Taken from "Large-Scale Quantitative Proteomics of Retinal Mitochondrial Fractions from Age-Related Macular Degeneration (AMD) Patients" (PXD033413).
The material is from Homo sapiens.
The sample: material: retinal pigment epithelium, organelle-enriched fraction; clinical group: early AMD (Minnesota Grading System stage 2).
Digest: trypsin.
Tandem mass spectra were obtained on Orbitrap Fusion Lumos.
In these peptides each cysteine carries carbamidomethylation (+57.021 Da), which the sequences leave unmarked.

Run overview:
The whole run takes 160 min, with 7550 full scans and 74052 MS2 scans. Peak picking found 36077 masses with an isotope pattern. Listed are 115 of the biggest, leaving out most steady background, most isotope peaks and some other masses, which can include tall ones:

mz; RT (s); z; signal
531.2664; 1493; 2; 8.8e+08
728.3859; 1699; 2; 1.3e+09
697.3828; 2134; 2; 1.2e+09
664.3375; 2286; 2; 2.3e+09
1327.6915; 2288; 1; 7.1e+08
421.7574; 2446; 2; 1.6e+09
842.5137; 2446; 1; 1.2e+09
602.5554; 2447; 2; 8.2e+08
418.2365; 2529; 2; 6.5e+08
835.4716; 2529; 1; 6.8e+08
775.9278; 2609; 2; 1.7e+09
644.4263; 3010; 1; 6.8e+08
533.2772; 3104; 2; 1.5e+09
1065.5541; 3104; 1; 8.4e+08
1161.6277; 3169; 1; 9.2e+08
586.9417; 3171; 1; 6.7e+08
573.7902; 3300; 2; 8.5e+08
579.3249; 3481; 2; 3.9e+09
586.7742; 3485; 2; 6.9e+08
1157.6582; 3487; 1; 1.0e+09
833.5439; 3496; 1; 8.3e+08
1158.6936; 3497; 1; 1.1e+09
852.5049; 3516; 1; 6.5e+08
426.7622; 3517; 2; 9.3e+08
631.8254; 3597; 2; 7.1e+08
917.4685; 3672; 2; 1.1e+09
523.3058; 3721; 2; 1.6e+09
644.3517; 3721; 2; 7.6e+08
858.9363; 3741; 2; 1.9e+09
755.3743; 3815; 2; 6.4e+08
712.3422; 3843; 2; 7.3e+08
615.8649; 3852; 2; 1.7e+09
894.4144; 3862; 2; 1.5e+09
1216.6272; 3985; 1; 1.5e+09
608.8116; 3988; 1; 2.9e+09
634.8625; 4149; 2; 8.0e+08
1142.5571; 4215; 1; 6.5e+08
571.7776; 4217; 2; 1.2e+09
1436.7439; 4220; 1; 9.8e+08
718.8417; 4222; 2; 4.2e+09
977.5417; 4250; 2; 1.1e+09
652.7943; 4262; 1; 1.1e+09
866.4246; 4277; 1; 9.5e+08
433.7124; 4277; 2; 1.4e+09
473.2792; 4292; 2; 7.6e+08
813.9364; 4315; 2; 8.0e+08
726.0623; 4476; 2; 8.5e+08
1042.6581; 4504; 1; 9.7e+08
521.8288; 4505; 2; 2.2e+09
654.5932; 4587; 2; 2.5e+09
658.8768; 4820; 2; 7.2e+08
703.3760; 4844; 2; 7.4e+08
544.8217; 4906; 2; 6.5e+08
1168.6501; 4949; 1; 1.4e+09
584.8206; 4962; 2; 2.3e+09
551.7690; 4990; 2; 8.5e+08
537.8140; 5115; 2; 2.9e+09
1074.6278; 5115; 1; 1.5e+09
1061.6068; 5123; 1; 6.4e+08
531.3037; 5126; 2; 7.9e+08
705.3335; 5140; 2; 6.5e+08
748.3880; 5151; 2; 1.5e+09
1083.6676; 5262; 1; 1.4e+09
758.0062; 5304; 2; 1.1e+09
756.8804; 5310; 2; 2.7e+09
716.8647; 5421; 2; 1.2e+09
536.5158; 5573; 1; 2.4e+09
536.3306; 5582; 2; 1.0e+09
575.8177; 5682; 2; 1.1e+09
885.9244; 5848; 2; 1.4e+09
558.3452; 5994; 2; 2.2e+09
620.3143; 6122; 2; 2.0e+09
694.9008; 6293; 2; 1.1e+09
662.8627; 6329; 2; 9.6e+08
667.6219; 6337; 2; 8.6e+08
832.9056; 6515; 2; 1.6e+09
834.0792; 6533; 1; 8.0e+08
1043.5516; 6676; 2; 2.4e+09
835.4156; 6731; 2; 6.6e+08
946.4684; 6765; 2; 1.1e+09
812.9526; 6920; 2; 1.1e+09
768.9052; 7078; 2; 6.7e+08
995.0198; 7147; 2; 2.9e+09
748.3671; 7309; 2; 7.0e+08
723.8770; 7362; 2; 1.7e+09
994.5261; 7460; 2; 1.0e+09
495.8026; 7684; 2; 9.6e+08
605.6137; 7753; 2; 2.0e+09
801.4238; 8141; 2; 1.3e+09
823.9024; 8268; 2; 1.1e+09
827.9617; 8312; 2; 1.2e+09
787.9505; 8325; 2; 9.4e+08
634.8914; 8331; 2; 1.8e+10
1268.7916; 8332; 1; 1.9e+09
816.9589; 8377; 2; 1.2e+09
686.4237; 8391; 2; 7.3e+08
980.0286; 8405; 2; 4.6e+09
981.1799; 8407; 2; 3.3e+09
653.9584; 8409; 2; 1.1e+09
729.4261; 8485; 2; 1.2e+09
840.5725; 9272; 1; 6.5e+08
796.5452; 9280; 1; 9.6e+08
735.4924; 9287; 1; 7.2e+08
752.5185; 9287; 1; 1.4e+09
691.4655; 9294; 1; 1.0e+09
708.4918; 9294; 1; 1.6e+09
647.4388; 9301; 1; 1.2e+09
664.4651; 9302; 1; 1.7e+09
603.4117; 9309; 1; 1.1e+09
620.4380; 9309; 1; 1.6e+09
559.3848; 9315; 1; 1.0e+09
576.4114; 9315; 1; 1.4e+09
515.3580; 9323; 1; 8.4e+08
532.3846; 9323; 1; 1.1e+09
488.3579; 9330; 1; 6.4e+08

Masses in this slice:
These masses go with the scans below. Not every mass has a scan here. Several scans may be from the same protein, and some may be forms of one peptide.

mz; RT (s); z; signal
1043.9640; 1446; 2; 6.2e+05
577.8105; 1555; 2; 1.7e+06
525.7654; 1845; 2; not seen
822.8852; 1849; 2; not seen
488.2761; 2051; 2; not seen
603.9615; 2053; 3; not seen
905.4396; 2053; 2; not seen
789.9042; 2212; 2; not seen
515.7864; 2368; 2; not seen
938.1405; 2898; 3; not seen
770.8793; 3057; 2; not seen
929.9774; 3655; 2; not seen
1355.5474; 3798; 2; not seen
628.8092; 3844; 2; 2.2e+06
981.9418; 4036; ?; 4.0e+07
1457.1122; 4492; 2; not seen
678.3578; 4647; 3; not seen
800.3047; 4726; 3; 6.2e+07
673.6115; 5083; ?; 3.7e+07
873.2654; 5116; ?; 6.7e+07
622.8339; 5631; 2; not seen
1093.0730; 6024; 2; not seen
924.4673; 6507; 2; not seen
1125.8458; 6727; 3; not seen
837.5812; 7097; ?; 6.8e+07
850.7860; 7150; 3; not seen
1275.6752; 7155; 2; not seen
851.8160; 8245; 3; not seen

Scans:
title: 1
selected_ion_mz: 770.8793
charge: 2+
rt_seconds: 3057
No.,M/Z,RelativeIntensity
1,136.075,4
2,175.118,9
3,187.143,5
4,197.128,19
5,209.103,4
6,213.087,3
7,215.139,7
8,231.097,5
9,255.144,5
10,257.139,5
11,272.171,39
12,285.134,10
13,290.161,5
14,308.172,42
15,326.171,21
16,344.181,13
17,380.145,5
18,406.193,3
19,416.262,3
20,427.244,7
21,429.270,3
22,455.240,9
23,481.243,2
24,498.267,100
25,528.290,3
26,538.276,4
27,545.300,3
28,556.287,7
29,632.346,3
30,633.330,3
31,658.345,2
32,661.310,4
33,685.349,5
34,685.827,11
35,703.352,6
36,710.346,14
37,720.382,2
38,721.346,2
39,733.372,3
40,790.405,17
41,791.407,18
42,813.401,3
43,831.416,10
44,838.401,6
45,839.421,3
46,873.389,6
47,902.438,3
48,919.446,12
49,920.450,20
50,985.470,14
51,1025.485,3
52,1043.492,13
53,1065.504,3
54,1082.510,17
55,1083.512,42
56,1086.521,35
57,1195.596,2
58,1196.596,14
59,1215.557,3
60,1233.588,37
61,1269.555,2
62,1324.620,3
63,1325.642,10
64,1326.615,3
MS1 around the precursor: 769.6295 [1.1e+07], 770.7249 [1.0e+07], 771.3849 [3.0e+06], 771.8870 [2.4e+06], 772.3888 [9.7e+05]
Putative IDs:
1) VAHFTFQPDPEPR (prob. 0.99)
Protein: 2-oxoisovalerate dehydrogenase subunit beta, mitochondrial (BCKDHB, P21953)
Assigned peaks: y1 at 175.118 | y2 at 272.171 | y4 at 498.267 | y6 at 710.346 | y7 at 838.401 | y8 at 985.470 | y9 at 1086.521 | y10 at 1233.588 | y11++ at 685.827 | y12++ at 721.346 | b3 at 308.172 | b4 at 455.240 | b5 at 556.287 | b6 at 703.352 | b7 at 831.416 | b9 at 1043.492 | y2-NH3 at 255.144 | y4-NH3 at 481.243 | b3-H2O at 290.161 | b5-H2O at 538.276 | b6-H2O at 685.349 | b7-H2O at 813.401 | b9-H2O at 1025.485 | a4 at 427.244 | a5 at 528.290 | int. AH at 209.103 | int. PD at 213.087 | int. HF-CO at 257.139 | int. HF at 285.134

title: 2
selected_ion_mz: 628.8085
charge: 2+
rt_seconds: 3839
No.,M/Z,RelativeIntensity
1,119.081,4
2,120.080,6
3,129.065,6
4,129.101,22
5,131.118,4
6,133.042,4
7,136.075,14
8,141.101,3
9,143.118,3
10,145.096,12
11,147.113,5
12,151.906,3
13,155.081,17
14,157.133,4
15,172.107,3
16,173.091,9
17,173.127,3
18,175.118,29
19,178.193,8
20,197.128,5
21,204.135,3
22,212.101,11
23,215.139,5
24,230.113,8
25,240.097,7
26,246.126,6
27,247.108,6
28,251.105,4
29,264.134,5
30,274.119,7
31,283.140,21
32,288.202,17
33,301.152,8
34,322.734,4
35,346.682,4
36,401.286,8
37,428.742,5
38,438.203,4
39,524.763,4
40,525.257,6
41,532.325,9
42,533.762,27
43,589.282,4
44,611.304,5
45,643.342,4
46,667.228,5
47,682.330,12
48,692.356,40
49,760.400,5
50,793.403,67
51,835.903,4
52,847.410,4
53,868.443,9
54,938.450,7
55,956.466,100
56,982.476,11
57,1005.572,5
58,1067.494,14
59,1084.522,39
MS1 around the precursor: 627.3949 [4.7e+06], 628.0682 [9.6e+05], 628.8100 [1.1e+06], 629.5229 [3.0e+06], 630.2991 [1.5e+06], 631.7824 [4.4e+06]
Putative IDs:
1) ATQYTCMLLR (prob. 0.99)
Protein: Peroxisomal membrane protein 11A (PEX11A, O75192)
Assigned peaks: y1 at 175.118 | y2 at 288.202 | y3 at 401.286 | y4 at 532.325 | y5 at 692.356 | y5++ at 346.682 | y6 at 793.403 | y7 at 956.466 | y8 at 1084.522 | b2 at 173.091 | b3 at 301.152 | y7-H2O at 938.450 | y8-NH3 at 1067.494 | y8-H2O++ at 533.762 | b2-H2O at 155.081 | b3-H2O at 283.140 | a2 at 145.096 | int. TQ-H2O at 212.101 | int. TQ at 230.113 | imm. C(cam) at 133.042 | imm. Y at 136.075

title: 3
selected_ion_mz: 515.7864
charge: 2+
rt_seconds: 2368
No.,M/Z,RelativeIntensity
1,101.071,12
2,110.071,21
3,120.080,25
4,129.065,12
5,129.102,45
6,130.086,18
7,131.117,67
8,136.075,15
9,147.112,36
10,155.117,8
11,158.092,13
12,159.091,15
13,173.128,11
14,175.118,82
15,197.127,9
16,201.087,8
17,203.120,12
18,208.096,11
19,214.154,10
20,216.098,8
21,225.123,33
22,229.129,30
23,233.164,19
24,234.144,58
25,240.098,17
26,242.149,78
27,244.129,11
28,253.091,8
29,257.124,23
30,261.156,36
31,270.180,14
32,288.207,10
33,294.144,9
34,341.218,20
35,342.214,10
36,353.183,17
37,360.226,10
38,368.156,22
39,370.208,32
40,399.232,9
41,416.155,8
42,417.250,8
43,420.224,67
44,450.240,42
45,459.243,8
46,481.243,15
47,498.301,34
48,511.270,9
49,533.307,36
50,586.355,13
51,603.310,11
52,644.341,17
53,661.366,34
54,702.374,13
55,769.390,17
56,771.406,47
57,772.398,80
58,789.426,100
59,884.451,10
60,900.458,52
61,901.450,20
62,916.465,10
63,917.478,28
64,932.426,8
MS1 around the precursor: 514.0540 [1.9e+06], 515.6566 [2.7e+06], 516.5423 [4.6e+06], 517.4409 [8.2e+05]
Putative IDs:
1) LQQQLWSK (prob. 0.99)
Protein: Polyprenol dehydrogenase (DHRSX, Q8N5I4)
Assigned peaks: y1 at 147.112 | y2 at 234.144 | y3 at 420.224 | y4 at 533.307 | y5 at 661.366 | y6 at 789.426 | y7 at 917.478 | y7++ at 459.243 | b2 at 242.149 | b3 at 370.208 | y1-H2O at 129.102 | y1-NH3 at 130.086 | y5-NH3 at 644.341 | y6-H2O at 771.406 | y6-NH3 at 772.398 | y7-NH3 at 900.458 | y7-H2O++ at 450.240 | b2-NH3 at 225.123 | b3-NH3 at 353.183 | b4-NH3 at 481.243 | a2 at 214.154 | a3 at 342.214 | int. QQ-CO at 229.129 | int. QQ at 257.124 | imm. Q at 101.071 | imm. W at 159.091

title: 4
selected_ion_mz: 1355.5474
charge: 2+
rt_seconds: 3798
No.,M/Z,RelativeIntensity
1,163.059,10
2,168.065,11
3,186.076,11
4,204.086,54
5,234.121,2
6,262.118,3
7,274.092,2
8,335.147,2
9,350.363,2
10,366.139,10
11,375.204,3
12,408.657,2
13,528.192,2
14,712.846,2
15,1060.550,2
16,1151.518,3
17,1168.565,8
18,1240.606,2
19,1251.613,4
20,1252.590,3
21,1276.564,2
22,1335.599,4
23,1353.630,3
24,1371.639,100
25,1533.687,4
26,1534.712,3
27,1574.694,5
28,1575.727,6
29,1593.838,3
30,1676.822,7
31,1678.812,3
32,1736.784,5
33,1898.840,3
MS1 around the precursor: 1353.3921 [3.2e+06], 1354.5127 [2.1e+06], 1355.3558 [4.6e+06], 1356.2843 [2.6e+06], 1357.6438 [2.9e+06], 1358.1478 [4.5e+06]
Putative IDs:
1) NFIIN[Glycan:HexNAc2Hex6Fuc1]M[Oxidation]TCR selected as M+1 (prob. 0.90)
Protein: TM2 domain-containing protein 3 (TM2D3, Q9BRN9)
Assigned peaks: y2 at 335.147 | b2 at 262.118 | b3 at 375.204 | a2 at 234.121 | HexNAc-2H2O at 168.065 | HexNAc-H2O at 186.076 | HexNAc at 204.086 | HexHexNAc at 366.139 | Hex2HexNAc at 528.192 | Y1+Fuc at 1533.687 | Y2+Fuc at 1736.784

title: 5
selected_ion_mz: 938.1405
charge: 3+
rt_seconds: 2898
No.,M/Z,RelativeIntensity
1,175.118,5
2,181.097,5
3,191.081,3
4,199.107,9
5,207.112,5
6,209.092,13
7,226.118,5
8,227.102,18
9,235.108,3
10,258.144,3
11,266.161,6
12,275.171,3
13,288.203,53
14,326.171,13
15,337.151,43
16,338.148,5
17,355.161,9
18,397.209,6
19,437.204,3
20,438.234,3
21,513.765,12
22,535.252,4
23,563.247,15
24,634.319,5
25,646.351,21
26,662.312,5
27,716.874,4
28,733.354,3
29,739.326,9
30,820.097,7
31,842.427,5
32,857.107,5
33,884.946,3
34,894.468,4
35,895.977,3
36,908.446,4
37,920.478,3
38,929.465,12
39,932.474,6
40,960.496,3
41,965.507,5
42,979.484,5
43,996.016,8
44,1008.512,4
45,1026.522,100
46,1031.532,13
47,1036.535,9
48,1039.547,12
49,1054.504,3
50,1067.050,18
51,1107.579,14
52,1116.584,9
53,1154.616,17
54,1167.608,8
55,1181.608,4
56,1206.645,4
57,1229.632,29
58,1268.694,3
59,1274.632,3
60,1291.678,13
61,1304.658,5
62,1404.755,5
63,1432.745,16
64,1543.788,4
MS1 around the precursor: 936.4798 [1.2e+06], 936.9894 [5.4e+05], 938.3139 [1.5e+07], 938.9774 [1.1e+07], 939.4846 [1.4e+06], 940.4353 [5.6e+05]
Putative IDs:
1) EPQPEVAAAEEEKLHKPPADSGVDLR (prob. 0.99)
Protein: Monocarboxylate transporter 4 (SLC16A3, O15427)
Assigned peaks: y1 at 175.118 | y2 at 288.203 | y6 at 646.351 | y9 at 929.465 | y10 at 1026.522 | y10++ at 513.765 | y11 at 1154.616 | y12 at 1291.678 | y13 at 1404.755 | y16++ at 895.977 | y17++ at 960.496 | y18++ at 996.016 | y19++ at 1031.532 | y20++ at 1067.050 | y21++ at 1116.584 | y23++ at 1229.632 | b2 at 227.102 | b3 at 355.161 | y10-H2O at 1008.512 | y21-H2O++ at 1107.579 | b2-H2O at 209.092 | b3-H2O at 337.151 | b5-H2O at 563.247 | b6-H2O at 662.312 | b7-H2O at 733.354 | b16-H2O++ at 884.946 | a2 at 199.107 | p-NH3+++ at 932.474 | int. PQ at 226.118 | int. EK at 258.144 | int. HK at 266.161 | int. PEV at 326.171 | int. PEVA at 397.209
Probably mixed in: AYEDQTKPVLEYYQK (2+, m/z 937.96): b2 at 235.108 | y2 at 275.171 | y3 at 438.234 | y8 at 1039.547 | y10 at 1268.694 | b11 at 1274.632

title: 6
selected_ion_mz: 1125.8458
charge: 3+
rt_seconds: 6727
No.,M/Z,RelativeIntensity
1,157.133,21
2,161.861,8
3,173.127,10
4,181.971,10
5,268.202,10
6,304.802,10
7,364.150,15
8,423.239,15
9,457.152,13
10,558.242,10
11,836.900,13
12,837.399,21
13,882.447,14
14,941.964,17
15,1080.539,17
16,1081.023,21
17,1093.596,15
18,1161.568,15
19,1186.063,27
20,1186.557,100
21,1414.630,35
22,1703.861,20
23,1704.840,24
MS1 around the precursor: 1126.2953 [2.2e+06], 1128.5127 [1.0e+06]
Putative IDs:
1) AIFDTPDEDPNYN[Deamidated]PLPEERPGGFAWGEGQR (prob. 0.40)
2) AIFDTPDEDPN[Deamidated]YNPLPEERPGGFAWGEGQR (prob. 0.20)
3) another sequence or form (prob. 0.40)
Localization is not certain.
Protein: Derlin-2 (DERL2, Q9GZP9), if the peptide is right
Assigned peaks (best match): y15++ at 836.900 | y17++ at 941.964 | y21++ at 1186.557 | y25++ at 1414.630 | a2 at 157.133 | int. FDT at 364.150 | y15++ M+1 at 837.399

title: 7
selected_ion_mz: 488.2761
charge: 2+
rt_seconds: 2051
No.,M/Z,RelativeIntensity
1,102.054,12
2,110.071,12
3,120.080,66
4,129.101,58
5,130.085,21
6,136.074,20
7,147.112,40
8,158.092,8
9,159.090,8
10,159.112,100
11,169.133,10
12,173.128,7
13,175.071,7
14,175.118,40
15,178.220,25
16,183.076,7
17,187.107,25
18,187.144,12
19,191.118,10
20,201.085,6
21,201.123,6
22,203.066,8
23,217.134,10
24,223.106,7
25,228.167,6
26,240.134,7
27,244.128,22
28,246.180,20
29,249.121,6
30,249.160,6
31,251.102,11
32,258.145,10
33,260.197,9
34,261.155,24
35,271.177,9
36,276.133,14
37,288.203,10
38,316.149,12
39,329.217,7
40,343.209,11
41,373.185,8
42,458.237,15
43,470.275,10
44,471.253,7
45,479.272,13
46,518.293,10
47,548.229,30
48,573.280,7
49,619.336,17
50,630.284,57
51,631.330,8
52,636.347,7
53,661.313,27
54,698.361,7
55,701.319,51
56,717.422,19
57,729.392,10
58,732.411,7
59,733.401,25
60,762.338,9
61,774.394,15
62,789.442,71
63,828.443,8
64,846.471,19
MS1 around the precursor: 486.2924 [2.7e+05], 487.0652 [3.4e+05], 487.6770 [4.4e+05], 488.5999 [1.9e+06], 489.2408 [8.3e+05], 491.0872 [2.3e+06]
Putative IDs:
1) SVGLTSGINK (prob. 0.99)
Protein: Peroxisomal membrane protein 11A (PEX11A, O75192)
Assigned peaks: y1 at 147.112 | y2 at 261.155 | y5 at 518.293 | y6 at 619.336 | y8 at 789.442 | b2 at 187.107 | b3 at 244.128 | y1-H2O at 129.101 | y1-NH3 at 130.085 | a2 at 159.112 | p-H2O++ at 479.272 | int. SGI-H2O at 240.134 | int. SGI at 258.145

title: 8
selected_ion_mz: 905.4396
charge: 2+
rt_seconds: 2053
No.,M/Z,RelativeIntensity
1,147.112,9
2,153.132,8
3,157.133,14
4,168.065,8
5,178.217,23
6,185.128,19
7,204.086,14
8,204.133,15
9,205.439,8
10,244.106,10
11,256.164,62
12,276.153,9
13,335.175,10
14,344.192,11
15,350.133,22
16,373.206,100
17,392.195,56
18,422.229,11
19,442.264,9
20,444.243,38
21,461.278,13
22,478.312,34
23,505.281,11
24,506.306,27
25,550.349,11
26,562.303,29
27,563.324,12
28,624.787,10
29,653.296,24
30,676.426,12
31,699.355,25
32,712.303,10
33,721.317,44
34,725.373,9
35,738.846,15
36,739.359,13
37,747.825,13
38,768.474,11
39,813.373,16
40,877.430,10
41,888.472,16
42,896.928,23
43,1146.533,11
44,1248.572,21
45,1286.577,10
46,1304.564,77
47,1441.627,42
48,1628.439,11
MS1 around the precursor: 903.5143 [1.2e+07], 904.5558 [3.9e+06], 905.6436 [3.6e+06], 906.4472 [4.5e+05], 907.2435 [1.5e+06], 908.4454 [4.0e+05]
Putative IDs:
1) ALALHGTCTGEHGIGMGK (prob. 0.99)
Protein: Probable D-lactate dehydrogenase, mitochondrial (LDHD, Q86WU2)
Assigned peaks: y1 at 147.112 | y2 at 204.133 | y3 at 335.175 | y4 at 392.195 | y5 at 505.281 | y6 at 562.303 | y7 at 699.355 | y13 at 1304.564 | y14 at 1441.627 | y14++ at 721.317 | y16++ at 813.373 | b2 at 185.128 | b3 at 256.164 | b5 at 506.306 | b6 at 563.324 | b12 at 1248.572 | b12++ at 624.787 | b13++ at 653.296 | y14-H2O++ at 712.303 | a2 at 157.133 | a5 at 478.312 | p-NH3++ at 896.928

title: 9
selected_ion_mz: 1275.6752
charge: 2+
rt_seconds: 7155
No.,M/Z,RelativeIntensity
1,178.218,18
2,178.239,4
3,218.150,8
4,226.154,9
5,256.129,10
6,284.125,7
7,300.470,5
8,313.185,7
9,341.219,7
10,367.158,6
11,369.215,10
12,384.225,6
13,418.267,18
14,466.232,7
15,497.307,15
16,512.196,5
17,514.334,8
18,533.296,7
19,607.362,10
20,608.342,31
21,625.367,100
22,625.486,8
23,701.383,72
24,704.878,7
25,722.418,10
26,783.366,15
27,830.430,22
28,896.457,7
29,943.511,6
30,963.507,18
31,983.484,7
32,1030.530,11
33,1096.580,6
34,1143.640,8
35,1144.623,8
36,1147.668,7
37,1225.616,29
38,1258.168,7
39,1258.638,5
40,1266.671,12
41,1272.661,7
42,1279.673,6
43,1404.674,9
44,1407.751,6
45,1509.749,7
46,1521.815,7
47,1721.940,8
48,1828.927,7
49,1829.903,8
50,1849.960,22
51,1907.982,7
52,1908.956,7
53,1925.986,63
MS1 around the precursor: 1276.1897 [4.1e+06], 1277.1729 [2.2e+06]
Putative IDs:
1) KPSALQPPNTLMELSLEPADSLAK (prob. 0.99)
Protein: Transmembrane protein 72 (TMEM72, A0PK05)
Assigned peaks: y2 at 218.150 | y4 at 418.267 | y5 at 533.296 | y7 at 701.383 | y8 at 830.430 | y9 at 943.511 | y10 at 1030.530 | y11 at 1143.640 | y12 at 1272.661 | y17 at 1828.927 | y18 at 1925.986 | y18++ at 963.507 | b2 at 226.154 | b3 at 313.185 | b4 at 384.225 | b5 at 497.307 | b6 at 625.367 | b7 at 722.418 | b11 at 1147.668 | b13 at 1407.751 | b17 at 1849.960 | y18-H2O at 1907.982 | y18-NH3 at 1908.956 | b6-H2O at 607.362 | b6-NH3 at 608.342 | p-H2O++ at 1266.671 | int. PSA at 256.129 | int. PAD at 284.125 | int. PSAL at 369.215

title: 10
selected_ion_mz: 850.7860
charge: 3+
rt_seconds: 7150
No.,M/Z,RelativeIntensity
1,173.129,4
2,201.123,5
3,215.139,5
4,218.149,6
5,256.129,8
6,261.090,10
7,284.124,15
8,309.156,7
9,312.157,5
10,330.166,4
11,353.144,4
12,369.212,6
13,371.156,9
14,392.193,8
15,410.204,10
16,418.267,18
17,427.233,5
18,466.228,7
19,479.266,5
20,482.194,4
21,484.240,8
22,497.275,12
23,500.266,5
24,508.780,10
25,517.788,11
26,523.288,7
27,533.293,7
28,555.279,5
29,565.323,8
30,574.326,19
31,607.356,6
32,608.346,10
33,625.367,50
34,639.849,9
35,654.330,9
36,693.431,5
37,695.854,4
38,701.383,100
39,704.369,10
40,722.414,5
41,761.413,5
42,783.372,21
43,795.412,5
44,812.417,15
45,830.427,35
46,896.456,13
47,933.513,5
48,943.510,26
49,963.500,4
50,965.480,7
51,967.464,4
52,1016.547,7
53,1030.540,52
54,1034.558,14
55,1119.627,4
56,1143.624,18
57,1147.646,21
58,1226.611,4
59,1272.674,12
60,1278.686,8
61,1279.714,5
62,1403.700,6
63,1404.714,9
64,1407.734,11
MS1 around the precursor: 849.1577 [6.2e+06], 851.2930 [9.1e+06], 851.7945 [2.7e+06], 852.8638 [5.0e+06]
The same neutral mass as scan 9, at another charge and at about the same time. The peaks in common include scan 9's y5, y7, y8, y9, y10, y11, y12 and y18++.
Putative IDs:
1) KPSALQPPNTLMELSLEPADSLAK (prob. 0.99)
Protein: Transmembrane protein 72 (TMEM72, A0PK05)
Assigned peaks: y2 at 218.149 | y4 at 418.267 | y5 at 533.293 | y7 at 701.383 | y8 at 830.427 | y9 at 943.510 | y10 at 1030.540 | y11 at 1143.624 | y12 at 1272.674 | y13 at 1403.700 | y18++ at 963.500 | b6 at 625.367 | b7 at 722.414 | b9 at 933.513 | b10 at 1034.558 | b10++ at 517.788 | b11 at 1147.646 | b11++ at 574.326 | b12 at 1278.686 | b12++ at 639.849 | b13 at 1407.734 | b13++ at 704.369 | y2-NH3 at 201.123 | y8-H2O at 812.417 | b6-H2O at 607.356 | b6-NH3 at 608.346 | b10-H2O at 1016.547 | b10-H2O++ at 508.780 | b11-H2O++ at 565.323 | b13-NH3++ at 695.854 | b15-H2O++ at 795.412 | int. TL at 215.139 | int. PSA at 256.129 | int. ME at 261.090 | int. PAD at 284.124 | int. PPN at 309.156 | int. ELS-H2O at 312.157 | int. ELS at 330.166 | int. PSAL at 369.212 | int. PADS at 371.156 | int. PPNT at 410.204 | int. PADSL at 484.240 | int. PSALQ at 497.275 | int. PPNTL at 523.288 | int. PADSLA at 555.279 | int. PPNTLM at 654.330 | y13 M+1 at 1404.714

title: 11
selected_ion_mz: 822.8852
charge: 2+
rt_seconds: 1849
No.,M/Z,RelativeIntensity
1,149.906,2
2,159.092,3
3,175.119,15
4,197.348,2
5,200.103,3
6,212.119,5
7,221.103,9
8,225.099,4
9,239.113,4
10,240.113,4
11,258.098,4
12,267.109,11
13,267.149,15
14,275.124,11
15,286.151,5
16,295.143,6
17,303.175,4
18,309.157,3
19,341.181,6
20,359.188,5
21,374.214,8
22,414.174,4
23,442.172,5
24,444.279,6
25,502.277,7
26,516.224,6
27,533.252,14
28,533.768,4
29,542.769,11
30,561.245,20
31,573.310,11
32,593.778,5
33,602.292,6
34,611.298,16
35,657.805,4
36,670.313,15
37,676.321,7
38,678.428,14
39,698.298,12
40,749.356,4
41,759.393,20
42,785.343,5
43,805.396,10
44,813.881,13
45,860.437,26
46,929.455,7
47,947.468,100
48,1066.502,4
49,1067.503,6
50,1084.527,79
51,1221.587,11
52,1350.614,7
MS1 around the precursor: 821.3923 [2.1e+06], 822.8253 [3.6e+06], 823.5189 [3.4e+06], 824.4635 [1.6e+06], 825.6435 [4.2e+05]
Putative IDs:
1) FFEHHSTWAQAQR (prob. 0.99)
Protein: C-type mannose receptor 2 (MRC2, Q9UBG0)
Assigned peaks: y1 at 175.119 | y2 at 303.175 | y3 at 374.214 | y4 at 502.277 | y5 at 573.310 | y6 at 759.393 | y7 at 860.437 | y8 at 947.468 | y9 at 1084.527 | y9++ at 542.769 | y10 at 1221.587 | y10++ at 611.298 | y11 at 1350.614 | y12++ at 749.356 | b2 at 295.143 | b4 at 561.245 | b5 at 698.298 | b6 at 785.343 | y2-NH3 at 286.151 | y8-H2O at 929.455 | y9-NH3 at 1067.503 | y9-H2O++ at 533.768 | y10-H2O++ at 602.292 | a2 at 267.149 | a4 at 533.252 | a5 at 670.313 | p-H2O++ at 813.881 | int. AQ at 200.103 | int. HS at 225.099 | int. EH-CO at 239.113 | int. EH at 267.109 | int. HH at 275.124 | int. FEH at 414.174 | imm. W at 159.092

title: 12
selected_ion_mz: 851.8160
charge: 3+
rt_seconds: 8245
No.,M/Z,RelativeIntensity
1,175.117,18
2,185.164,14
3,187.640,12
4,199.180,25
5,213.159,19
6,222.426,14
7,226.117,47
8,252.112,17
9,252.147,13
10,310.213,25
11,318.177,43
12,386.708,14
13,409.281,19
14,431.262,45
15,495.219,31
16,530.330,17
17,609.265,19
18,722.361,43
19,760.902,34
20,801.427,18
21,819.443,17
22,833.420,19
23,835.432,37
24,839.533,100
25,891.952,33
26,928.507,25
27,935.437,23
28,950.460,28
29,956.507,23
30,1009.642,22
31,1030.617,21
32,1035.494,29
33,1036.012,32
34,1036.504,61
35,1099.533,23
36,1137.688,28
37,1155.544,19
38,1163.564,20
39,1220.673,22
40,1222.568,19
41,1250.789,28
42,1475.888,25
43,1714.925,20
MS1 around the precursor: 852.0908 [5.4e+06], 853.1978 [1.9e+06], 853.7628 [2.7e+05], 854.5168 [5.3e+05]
Putative IDs:
1) N[Deamidated]ELHNLLDKPQLQGIPVLVLGNK (prob. 0.70)
2) NELHN[Deamidated]LLDKPQLQGIPVLVLGNK (prob. 0.25)
Localization is not certain.
Protein: ADP-ribosylation factor-like protein 8A (ARL8A, Q96BM9) (or a close relative)
Assigned peaks (best match): y3 at 318.177 | y4 at 431.262 | y5 at 530.330 | y8 at 839.533 | y10 at 1009.642 | y11 at 1137.688 | y12 at 1250.789 | y14 at 1475.888 | b4 at 495.219 | b5 at 609.265 | b7 at 835.432 | b8 at 950.460 | b14++ at 801.427 | b15 at 1714.925 | int. VL-CO at 185.164 | int. VL at 213.159 | int. PQ at 226.117 | int. HN at 252.112 | int. IPV at 310.213 | int. PVLV at 409.281

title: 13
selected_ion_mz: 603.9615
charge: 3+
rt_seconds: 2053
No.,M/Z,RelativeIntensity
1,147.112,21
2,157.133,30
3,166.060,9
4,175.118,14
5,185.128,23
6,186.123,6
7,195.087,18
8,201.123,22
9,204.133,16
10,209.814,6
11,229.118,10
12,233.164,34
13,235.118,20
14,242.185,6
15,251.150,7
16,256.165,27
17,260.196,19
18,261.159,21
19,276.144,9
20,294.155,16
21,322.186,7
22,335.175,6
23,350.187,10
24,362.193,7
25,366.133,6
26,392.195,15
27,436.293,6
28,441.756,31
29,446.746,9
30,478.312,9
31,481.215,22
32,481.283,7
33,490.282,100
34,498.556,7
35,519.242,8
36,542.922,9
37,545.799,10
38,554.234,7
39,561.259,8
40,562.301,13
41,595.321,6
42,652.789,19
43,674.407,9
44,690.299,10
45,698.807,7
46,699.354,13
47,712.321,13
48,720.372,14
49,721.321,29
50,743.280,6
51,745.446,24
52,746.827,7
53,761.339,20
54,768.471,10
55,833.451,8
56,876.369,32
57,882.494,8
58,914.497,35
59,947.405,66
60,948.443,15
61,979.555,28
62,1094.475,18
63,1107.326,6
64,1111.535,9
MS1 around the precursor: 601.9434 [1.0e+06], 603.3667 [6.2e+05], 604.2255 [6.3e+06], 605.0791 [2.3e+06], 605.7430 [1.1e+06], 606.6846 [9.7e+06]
Same neutral mass as scan 8, at another charge and at about the same time. The peaks in common include that scan's b3, y1, y2, y3, y4, y6, y7 and y14++.
Putative IDs:
1) ALALHGTCTGEHGIGMGK (prob. 0.99)
Protein: Probable D-lactate dehydrogenase, mitochondrial (LDHD, Q86WU2)
Assigned peaks: y1 at 147.112 | y2 at 204.133 | y3 at 335.175 | y4 at 392.195 | y6 at 562.301 | y7 at 699.354 | y7++ at 350.187 | y13++ at 652.789 | y14++ at 721.321 | b2 at 185.128 | b3 at 256.165 | b11 at 1111.535 | y2-H2O at 186.123 | y14-H2O++ at 712.321 | a2 at 157.133 | int. ALH at 322.186

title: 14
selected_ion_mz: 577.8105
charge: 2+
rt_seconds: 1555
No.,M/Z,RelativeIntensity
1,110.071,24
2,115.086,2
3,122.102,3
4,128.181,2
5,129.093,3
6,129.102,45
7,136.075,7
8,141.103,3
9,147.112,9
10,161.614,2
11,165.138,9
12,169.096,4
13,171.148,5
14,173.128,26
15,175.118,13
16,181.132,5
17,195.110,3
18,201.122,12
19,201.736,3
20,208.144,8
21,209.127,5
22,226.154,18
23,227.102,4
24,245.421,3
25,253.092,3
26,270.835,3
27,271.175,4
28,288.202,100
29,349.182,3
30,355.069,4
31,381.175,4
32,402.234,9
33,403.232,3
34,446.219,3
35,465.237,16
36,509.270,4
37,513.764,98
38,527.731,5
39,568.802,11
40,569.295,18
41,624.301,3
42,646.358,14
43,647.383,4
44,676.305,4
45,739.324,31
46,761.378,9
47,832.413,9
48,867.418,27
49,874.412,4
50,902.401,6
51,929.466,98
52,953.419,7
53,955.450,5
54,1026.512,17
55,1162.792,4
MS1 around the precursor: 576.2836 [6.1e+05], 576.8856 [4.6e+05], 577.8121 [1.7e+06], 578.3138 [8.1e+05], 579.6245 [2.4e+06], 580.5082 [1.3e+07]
Compared with scan 5, the neutral mass is about 1657.79 Da lighter. Shared peaks include scan 5's y1, y2, y9, y10 and y10++.
Putative IDs:
1) KPPADSGVDLR (prob. 0.99)
Protein: Monocarboxylate transporter 4 (SLC16A3, O15427)
Assigned peaks: y1 at 175.118 | y2 at 288.202 | y3 at 403.232 | y7 at 761.378 | y8 at 832.413 | y9 at 929.466 | y9++ at 465.237 | y10 at 1026.512 | y10++ at 513.764 | b2 at 226.154 | b5 at 509.270 | b9 at 867.418 | y2-NH3 at 271.175 | b2-H2O at 208.144 | b2-NH3 at 209.127 | p-H2O++ at 568.802 | p-NH3++ at 569.295 | int. PA-CO at 141.103 | int. PA at 169.096 | int. PPAD at 381.175

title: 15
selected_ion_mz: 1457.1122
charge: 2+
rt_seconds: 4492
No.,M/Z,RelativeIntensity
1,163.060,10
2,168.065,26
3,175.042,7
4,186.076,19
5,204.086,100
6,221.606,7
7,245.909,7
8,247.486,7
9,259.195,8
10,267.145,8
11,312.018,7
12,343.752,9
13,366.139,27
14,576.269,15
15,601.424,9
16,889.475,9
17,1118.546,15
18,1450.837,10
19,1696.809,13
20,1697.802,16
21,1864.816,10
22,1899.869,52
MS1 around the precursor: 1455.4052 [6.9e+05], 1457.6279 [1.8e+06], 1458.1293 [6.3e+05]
Putative IDs:
1) N[Glycan:HexNAc2Hex5]MSFVNDLTVTQDGR (prob. 0.90)
Protein: Adipocyte plasma membrane-associated protein (APMAP, Q9HDC9)
Assigned peaks: y5 at 576.269 | y8 at 889.475 | y10 at 1118.546 | HexNAc-2H2O at 168.065 | HexNAc-H2O at 186.076 | HexNAc at 204.086 | HexHexNAc at 366.139 | Y0 at 1696.809 | Y1 at 1899.869 | Y0 M+1 at 1697.802

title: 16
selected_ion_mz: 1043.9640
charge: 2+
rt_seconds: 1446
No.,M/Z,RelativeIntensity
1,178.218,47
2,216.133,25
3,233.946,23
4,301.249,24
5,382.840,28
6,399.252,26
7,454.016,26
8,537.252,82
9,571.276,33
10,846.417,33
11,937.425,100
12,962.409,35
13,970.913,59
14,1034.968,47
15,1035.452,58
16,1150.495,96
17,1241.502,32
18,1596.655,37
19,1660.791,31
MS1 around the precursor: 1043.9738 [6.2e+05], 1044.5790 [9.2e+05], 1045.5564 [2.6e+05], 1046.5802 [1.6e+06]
Putative IDs:
1) HRQDWVDSGCPEESKEK (prob. 0.90)
Protein: Plexin domain-containing protein 2 (PLXDC2, Q6UX71)
Assigned peaks: y7 at 846.417 | y10 at 1150.495 | b4 at 537.252 | b7 at 937.425 | b10 at 1241.502 | b13 at 1596.655 | b16++ at 970.913 | b16-NH3++ at 962.409 | p-H2O++ at 1034.968 | p-NH3++ at 1035.452 | int. SK at 216.133

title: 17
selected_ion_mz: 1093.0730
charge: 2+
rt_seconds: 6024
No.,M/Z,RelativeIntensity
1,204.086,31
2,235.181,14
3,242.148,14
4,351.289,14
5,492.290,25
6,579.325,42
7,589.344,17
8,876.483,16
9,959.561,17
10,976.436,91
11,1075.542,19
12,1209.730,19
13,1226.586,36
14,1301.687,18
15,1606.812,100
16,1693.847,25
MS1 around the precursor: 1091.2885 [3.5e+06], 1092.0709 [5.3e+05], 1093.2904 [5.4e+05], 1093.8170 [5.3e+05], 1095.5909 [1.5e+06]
Putative IDs:
1) IQIHSPLGIHIPLESDMER (prob. 0.90)
Protein: Amine oxidase [copper-containing] 2 (AOC2, O75106)
Assigned peaks: y8 at 976.436 | y10 at 1226.586 | y14 at 1606.812 | y15 at 1693.847 | b2 at 242.148 | b4 at 492.290 | b5 at 579.325 | b9 at 959.561

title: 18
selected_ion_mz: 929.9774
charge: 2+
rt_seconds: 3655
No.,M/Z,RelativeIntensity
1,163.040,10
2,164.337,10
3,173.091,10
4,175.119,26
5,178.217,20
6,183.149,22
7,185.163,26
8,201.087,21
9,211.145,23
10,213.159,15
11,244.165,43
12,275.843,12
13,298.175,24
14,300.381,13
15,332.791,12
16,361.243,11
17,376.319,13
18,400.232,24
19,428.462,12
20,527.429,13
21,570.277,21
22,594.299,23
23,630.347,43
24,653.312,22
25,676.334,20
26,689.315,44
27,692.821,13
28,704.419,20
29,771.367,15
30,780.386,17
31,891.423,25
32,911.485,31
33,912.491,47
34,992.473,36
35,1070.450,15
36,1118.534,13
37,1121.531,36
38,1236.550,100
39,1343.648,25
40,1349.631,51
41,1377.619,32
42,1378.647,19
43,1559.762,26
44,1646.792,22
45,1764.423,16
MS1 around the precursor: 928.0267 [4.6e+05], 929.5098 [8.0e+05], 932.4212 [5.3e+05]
Putative IDs:
1) IVSPLIDETSQTGGTGQR (prob. 0.99)
Protein: Dual specificity calcium/calmodulin-dependent 3',5'-cyclic nucleotide phosphodiesterase 1C (PDE1C, Q14123)
Assigned peaks: y1 at 175.119 | y7 at 676.334 | y9 at 891.423 | y10 at 992.473 | y12 at 1236.550 | y13 at 1349.631 | y15 at 1559.762 | y15++ at 780.386 | y16 at 1646.792 | b2 at 213.159 | a2 at 185.163 | int. SPL at 298.175

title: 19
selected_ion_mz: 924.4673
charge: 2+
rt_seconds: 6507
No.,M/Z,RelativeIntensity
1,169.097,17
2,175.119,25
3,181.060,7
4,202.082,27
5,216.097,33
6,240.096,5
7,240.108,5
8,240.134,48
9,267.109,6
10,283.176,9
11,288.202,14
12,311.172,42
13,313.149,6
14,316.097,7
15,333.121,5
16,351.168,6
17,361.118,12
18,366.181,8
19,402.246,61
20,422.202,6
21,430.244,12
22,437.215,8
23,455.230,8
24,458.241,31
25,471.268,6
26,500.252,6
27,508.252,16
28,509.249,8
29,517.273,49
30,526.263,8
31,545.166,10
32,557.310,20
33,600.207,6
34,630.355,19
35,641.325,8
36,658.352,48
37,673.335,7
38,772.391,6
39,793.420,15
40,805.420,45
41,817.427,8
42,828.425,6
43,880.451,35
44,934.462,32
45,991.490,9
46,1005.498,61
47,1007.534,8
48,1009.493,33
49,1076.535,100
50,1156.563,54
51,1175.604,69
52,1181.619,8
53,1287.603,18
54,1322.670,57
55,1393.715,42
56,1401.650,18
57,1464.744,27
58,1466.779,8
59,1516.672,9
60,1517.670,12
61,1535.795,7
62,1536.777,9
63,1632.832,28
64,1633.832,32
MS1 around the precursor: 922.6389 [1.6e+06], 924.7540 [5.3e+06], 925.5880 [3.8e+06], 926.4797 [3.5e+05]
Putative IDs:
1) SQPAAAFVAAEFP[Oxidation]GAELR (prob. 0.70)
2) another sequence or form (prob. 0.30)
Protein: Phospholipid-transporting ATPase ABCA7 (ABCA7, Q8IZY2), if the peptide is right
Assigned peaks: y1 at 175.119 | y2 at 288.202 | y6 at 658.352 | y7 at 805.420 | y8 at 934.462 | y9 at 1005.498 | y10 at 1076.535 | y11 at 1175.604 | y12 at 1322.670 | y13 at 1393.715 | y14 at 1464.744 | y15 at 1535.795 | y16 at 1632.832 | b2 at 216.097 | b3 at 313.149 | b6 at 526.263 | b7 at 673.335 | b8 at 772.391 | y6-NH3 at 641.325 | b4-H2O at 366.181 | b5-H2O at 437.215 | b6-H2O at 508.252 | int. PA at 169.097 | int. PAA at 240.134 | int. PAAA at 311.172 | int. PAAAF at 458.241 | int. PAAAFV at 557.310 | y16 M+1 at 1633.832

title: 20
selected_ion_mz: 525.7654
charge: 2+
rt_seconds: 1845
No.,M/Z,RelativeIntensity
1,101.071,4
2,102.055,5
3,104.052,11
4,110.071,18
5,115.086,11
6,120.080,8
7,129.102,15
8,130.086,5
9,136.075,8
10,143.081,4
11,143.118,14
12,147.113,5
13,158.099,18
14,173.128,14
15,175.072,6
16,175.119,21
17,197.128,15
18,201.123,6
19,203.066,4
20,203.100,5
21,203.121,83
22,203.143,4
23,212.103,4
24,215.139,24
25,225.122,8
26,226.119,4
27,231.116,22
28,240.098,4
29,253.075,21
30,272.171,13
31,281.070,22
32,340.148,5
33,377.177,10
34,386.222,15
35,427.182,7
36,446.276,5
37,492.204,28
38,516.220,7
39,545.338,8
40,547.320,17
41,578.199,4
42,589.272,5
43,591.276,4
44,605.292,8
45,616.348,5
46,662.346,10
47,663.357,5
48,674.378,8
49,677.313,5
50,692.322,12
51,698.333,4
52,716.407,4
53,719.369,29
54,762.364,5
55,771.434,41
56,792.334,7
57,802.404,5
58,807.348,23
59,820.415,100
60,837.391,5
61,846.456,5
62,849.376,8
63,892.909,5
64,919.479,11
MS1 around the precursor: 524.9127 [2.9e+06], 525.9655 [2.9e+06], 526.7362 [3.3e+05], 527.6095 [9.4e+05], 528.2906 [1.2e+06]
Putative IDs:
1) MVTGDTLASR (prob. 0.99)
Protein: Phospholipid-transporting ATPase ABCA7 (ABCA7, Q8IZY2)
Assigned peaks: y1 at 175.119 | y4 at 446.276 | y5 at 547.320 | y6 at 662.346 | y7 at 719.369 | y8 at 820.415 | y9 at 919.479 | b2 at 231.116 | y8-H2O at 802.404 | a2 at 203.121 | imm. M at 104.052

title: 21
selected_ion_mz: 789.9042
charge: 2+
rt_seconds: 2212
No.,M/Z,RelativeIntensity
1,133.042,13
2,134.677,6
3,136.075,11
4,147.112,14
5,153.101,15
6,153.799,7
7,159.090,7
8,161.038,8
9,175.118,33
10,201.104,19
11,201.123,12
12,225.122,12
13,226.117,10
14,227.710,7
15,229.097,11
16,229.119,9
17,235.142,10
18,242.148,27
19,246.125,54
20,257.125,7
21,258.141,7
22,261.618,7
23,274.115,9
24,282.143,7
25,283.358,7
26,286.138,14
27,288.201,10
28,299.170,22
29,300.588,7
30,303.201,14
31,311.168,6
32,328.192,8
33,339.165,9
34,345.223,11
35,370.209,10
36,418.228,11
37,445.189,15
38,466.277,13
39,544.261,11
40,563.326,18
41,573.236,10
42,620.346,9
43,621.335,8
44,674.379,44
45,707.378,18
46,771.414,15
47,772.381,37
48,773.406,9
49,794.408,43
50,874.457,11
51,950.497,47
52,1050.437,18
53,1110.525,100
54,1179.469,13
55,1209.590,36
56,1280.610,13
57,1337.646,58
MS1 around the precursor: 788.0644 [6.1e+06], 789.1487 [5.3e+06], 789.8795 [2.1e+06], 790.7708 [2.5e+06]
Putative IDs:
1) LQGAVCGVSSGPPPPR (prob. 0.99)
Protein: C-type mannose receptor 2 (MRC2, Q9UBG0)
Assigned peaks: y1 at 175.118 | y4 at 466.277 | y5 at 563.326 | y6 at 620.346 | y7 at 707.378 | y8 at 794.408 | y10 at 950.497 | y11 at 1110.525 | y12 at 1209.590 | y14 at 1337.646 | b2 at 242.148 | b3 at 299.170 | b4 at 370.209 | b2-NH3 at 225.122 | b3-NH3 at 282.143 | int. SGPP at 339.165 | imm. C(cam) at 133.042

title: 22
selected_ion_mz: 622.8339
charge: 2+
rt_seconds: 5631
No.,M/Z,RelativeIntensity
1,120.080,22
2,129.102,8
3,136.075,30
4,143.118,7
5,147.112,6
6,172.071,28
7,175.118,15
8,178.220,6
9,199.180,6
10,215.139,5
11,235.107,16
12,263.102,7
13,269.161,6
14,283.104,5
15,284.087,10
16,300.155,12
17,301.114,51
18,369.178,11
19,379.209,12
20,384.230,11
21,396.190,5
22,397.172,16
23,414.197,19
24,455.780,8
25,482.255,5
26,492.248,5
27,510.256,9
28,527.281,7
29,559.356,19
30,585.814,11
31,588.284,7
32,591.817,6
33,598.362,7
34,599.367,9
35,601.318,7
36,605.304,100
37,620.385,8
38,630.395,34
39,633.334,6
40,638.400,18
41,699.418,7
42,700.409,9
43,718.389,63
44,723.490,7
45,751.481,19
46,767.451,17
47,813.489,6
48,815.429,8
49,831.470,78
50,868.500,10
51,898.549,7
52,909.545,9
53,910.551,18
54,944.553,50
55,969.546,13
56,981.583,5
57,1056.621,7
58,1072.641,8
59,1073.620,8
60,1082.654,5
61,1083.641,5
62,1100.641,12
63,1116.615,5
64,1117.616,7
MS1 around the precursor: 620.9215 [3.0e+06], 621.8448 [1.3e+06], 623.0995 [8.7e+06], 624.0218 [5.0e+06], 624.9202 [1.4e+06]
Putative IDs:
1) NGELLLPEGFR (prob. 0.99)
Protein: BTB/POZ domain-containing protein KCTD4 (KCTD4, Q8WVF5)
Assigned peaks: y1 at 175.118 | y3 at 379.209 | y5 at 605.304 | y6 at 718.389 | y7 at 831.470 | y8 at 944.553 | b2 at 172.071 | b3 at 301.114 | b4 at 414.197 | b5 at 527.281 | b3-H2O at 283.104 | b3-NH3 at 284.087 | b4-H2O at 396.190 | b4-NH3 at 397.172 | b5-NH3 at 510.256 | int. GEL at 300.155 | imm. F at 120.080

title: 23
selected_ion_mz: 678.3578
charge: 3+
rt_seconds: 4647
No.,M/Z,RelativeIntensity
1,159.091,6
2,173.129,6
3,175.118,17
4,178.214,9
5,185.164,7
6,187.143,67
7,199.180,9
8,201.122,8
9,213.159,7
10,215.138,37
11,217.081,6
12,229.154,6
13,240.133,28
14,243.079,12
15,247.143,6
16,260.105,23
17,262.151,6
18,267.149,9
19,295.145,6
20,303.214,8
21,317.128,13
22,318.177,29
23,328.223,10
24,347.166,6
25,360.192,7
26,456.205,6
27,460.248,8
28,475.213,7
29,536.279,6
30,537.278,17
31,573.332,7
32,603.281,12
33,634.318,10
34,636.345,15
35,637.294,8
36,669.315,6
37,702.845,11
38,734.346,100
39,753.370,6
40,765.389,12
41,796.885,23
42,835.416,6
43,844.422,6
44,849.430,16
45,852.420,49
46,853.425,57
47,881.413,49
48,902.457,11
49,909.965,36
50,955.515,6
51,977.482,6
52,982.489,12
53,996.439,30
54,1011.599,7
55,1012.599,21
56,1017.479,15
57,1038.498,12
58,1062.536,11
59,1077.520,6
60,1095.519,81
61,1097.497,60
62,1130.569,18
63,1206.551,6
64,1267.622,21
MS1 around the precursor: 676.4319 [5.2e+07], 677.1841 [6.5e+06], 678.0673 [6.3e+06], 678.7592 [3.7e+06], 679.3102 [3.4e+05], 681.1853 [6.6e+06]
Putative IDs:
1) TLILSTHHLDEAELLGDR (prob. 0.99)
Protein: Phospholipid-transporting ATPase ABCA7 (ABCA7, Q8IZY2)
Assigned peaks: y1 at 175.118 | y3 at 347.166 | y4 at 460.248 | y5 at 573.332 | y8 at 902.457 | y9 at 1017.479 | y10 at 1130.569 | y11 at 1267.622 | y11++ at 634.318 | y12++ at 702.845 | y13++ at 753.370 | y14++ at 796.885 | y15++ at 853.425 | y16++ at 909.965 | b2 at 215.138 | b3 at 328.223 | y15-H2O++ at 844.422 | a2 at 187.143

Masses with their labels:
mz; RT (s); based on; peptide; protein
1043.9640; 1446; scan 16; HRQDWVDSGCPEESKEK; PLXDC2
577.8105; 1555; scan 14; KPPADSGVDLR; SLC16A3
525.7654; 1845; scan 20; MVTGDTLASR; ABCA7
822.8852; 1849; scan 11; FFEHHSTWAQAQR; MRC2
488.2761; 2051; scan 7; SVGLTSGINK; PEX11A
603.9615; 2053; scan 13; ALALHGTCTGEHGIGMGK; LDHD
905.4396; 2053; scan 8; ALALHGTCTGEHGIGMGK; LDHD
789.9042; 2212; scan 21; LQGAVCGVSSGPPPPR; MRC2
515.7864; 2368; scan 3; LQQQLWSK; DHRSX
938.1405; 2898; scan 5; EPQPEVAAAEEEKLHKPPADSGVDLR; SLC16A3
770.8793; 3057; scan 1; VAHFTFQPDPEPR; BCKDHB
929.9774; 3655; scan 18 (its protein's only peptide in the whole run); IVSPLIDETSQTGGTGQR; PDE1C (rests on one peptide)
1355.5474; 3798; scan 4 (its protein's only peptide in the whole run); NFIIN[Glycan:HexNAc2Hex6Fuc1]M[Oxidation]TCR selected as M+1; TM2D3 (rests on one peptide)
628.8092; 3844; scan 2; ATQYTCMLLR; PEX11A
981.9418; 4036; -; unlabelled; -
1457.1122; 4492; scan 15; N[Glycan:HexNAc2Hex5]MSFVNDLTVTQDGR; APMAP
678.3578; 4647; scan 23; TLILSTHHLDEAELLGDR; ABCA7
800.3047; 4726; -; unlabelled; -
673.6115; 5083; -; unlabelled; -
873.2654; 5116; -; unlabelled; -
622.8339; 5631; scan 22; NGELLLPEGFR; KCTD4
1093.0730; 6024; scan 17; IQIHSPLGIHIPLESDMER; AOC2
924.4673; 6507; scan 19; SQPAAAFVAAEFP[Oxidation]GAELR (uncertain); ABCA7, if the peptide is right
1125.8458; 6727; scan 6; AIFDTPDEDPNYN[Deamidated]PLPEERPGGFAWGEGQR (only a guess); DERL2, if the peptide is right
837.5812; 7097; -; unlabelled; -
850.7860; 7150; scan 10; KPSALQPPNTLMELSLEPADSLAK; TMEM72
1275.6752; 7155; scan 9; KPSALQPPNTLMELSLEPADSLAK; TMEM72
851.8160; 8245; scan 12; N[Deamidated]ELHNLLDKPQLQGIPVLVLGNK (site uncertain); ARL8A (or a close relative)

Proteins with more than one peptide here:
- Scans 2 and 7: 2 peptides of Peroxisomal membrane protein 11A (PEX11A, O75192). These scans cover residues 20-29 and 107-116 of its 247 residues.
- Scans 5 and 14: 2 peptides of Monocarboxylate transporter 4 (SLC16A3, O15427). These scans cover residues 416-441 of its 465 residues.
- Scans 11 and 21: 2 peptides of C-type mannose receptor 2 (MRC2, Q9UBG0). These scans cover residues 839-851 and 1238-1253 of its 1479 residues.
- Scans 20 and 23: 2 peptides of Phospholipid-transporting ATPase ABCA7 (ABCA7, Q8IZY2). These scans cover residues 990-1007 and 1839-1848 of its 2146 residues. Scan 19 may belong here too.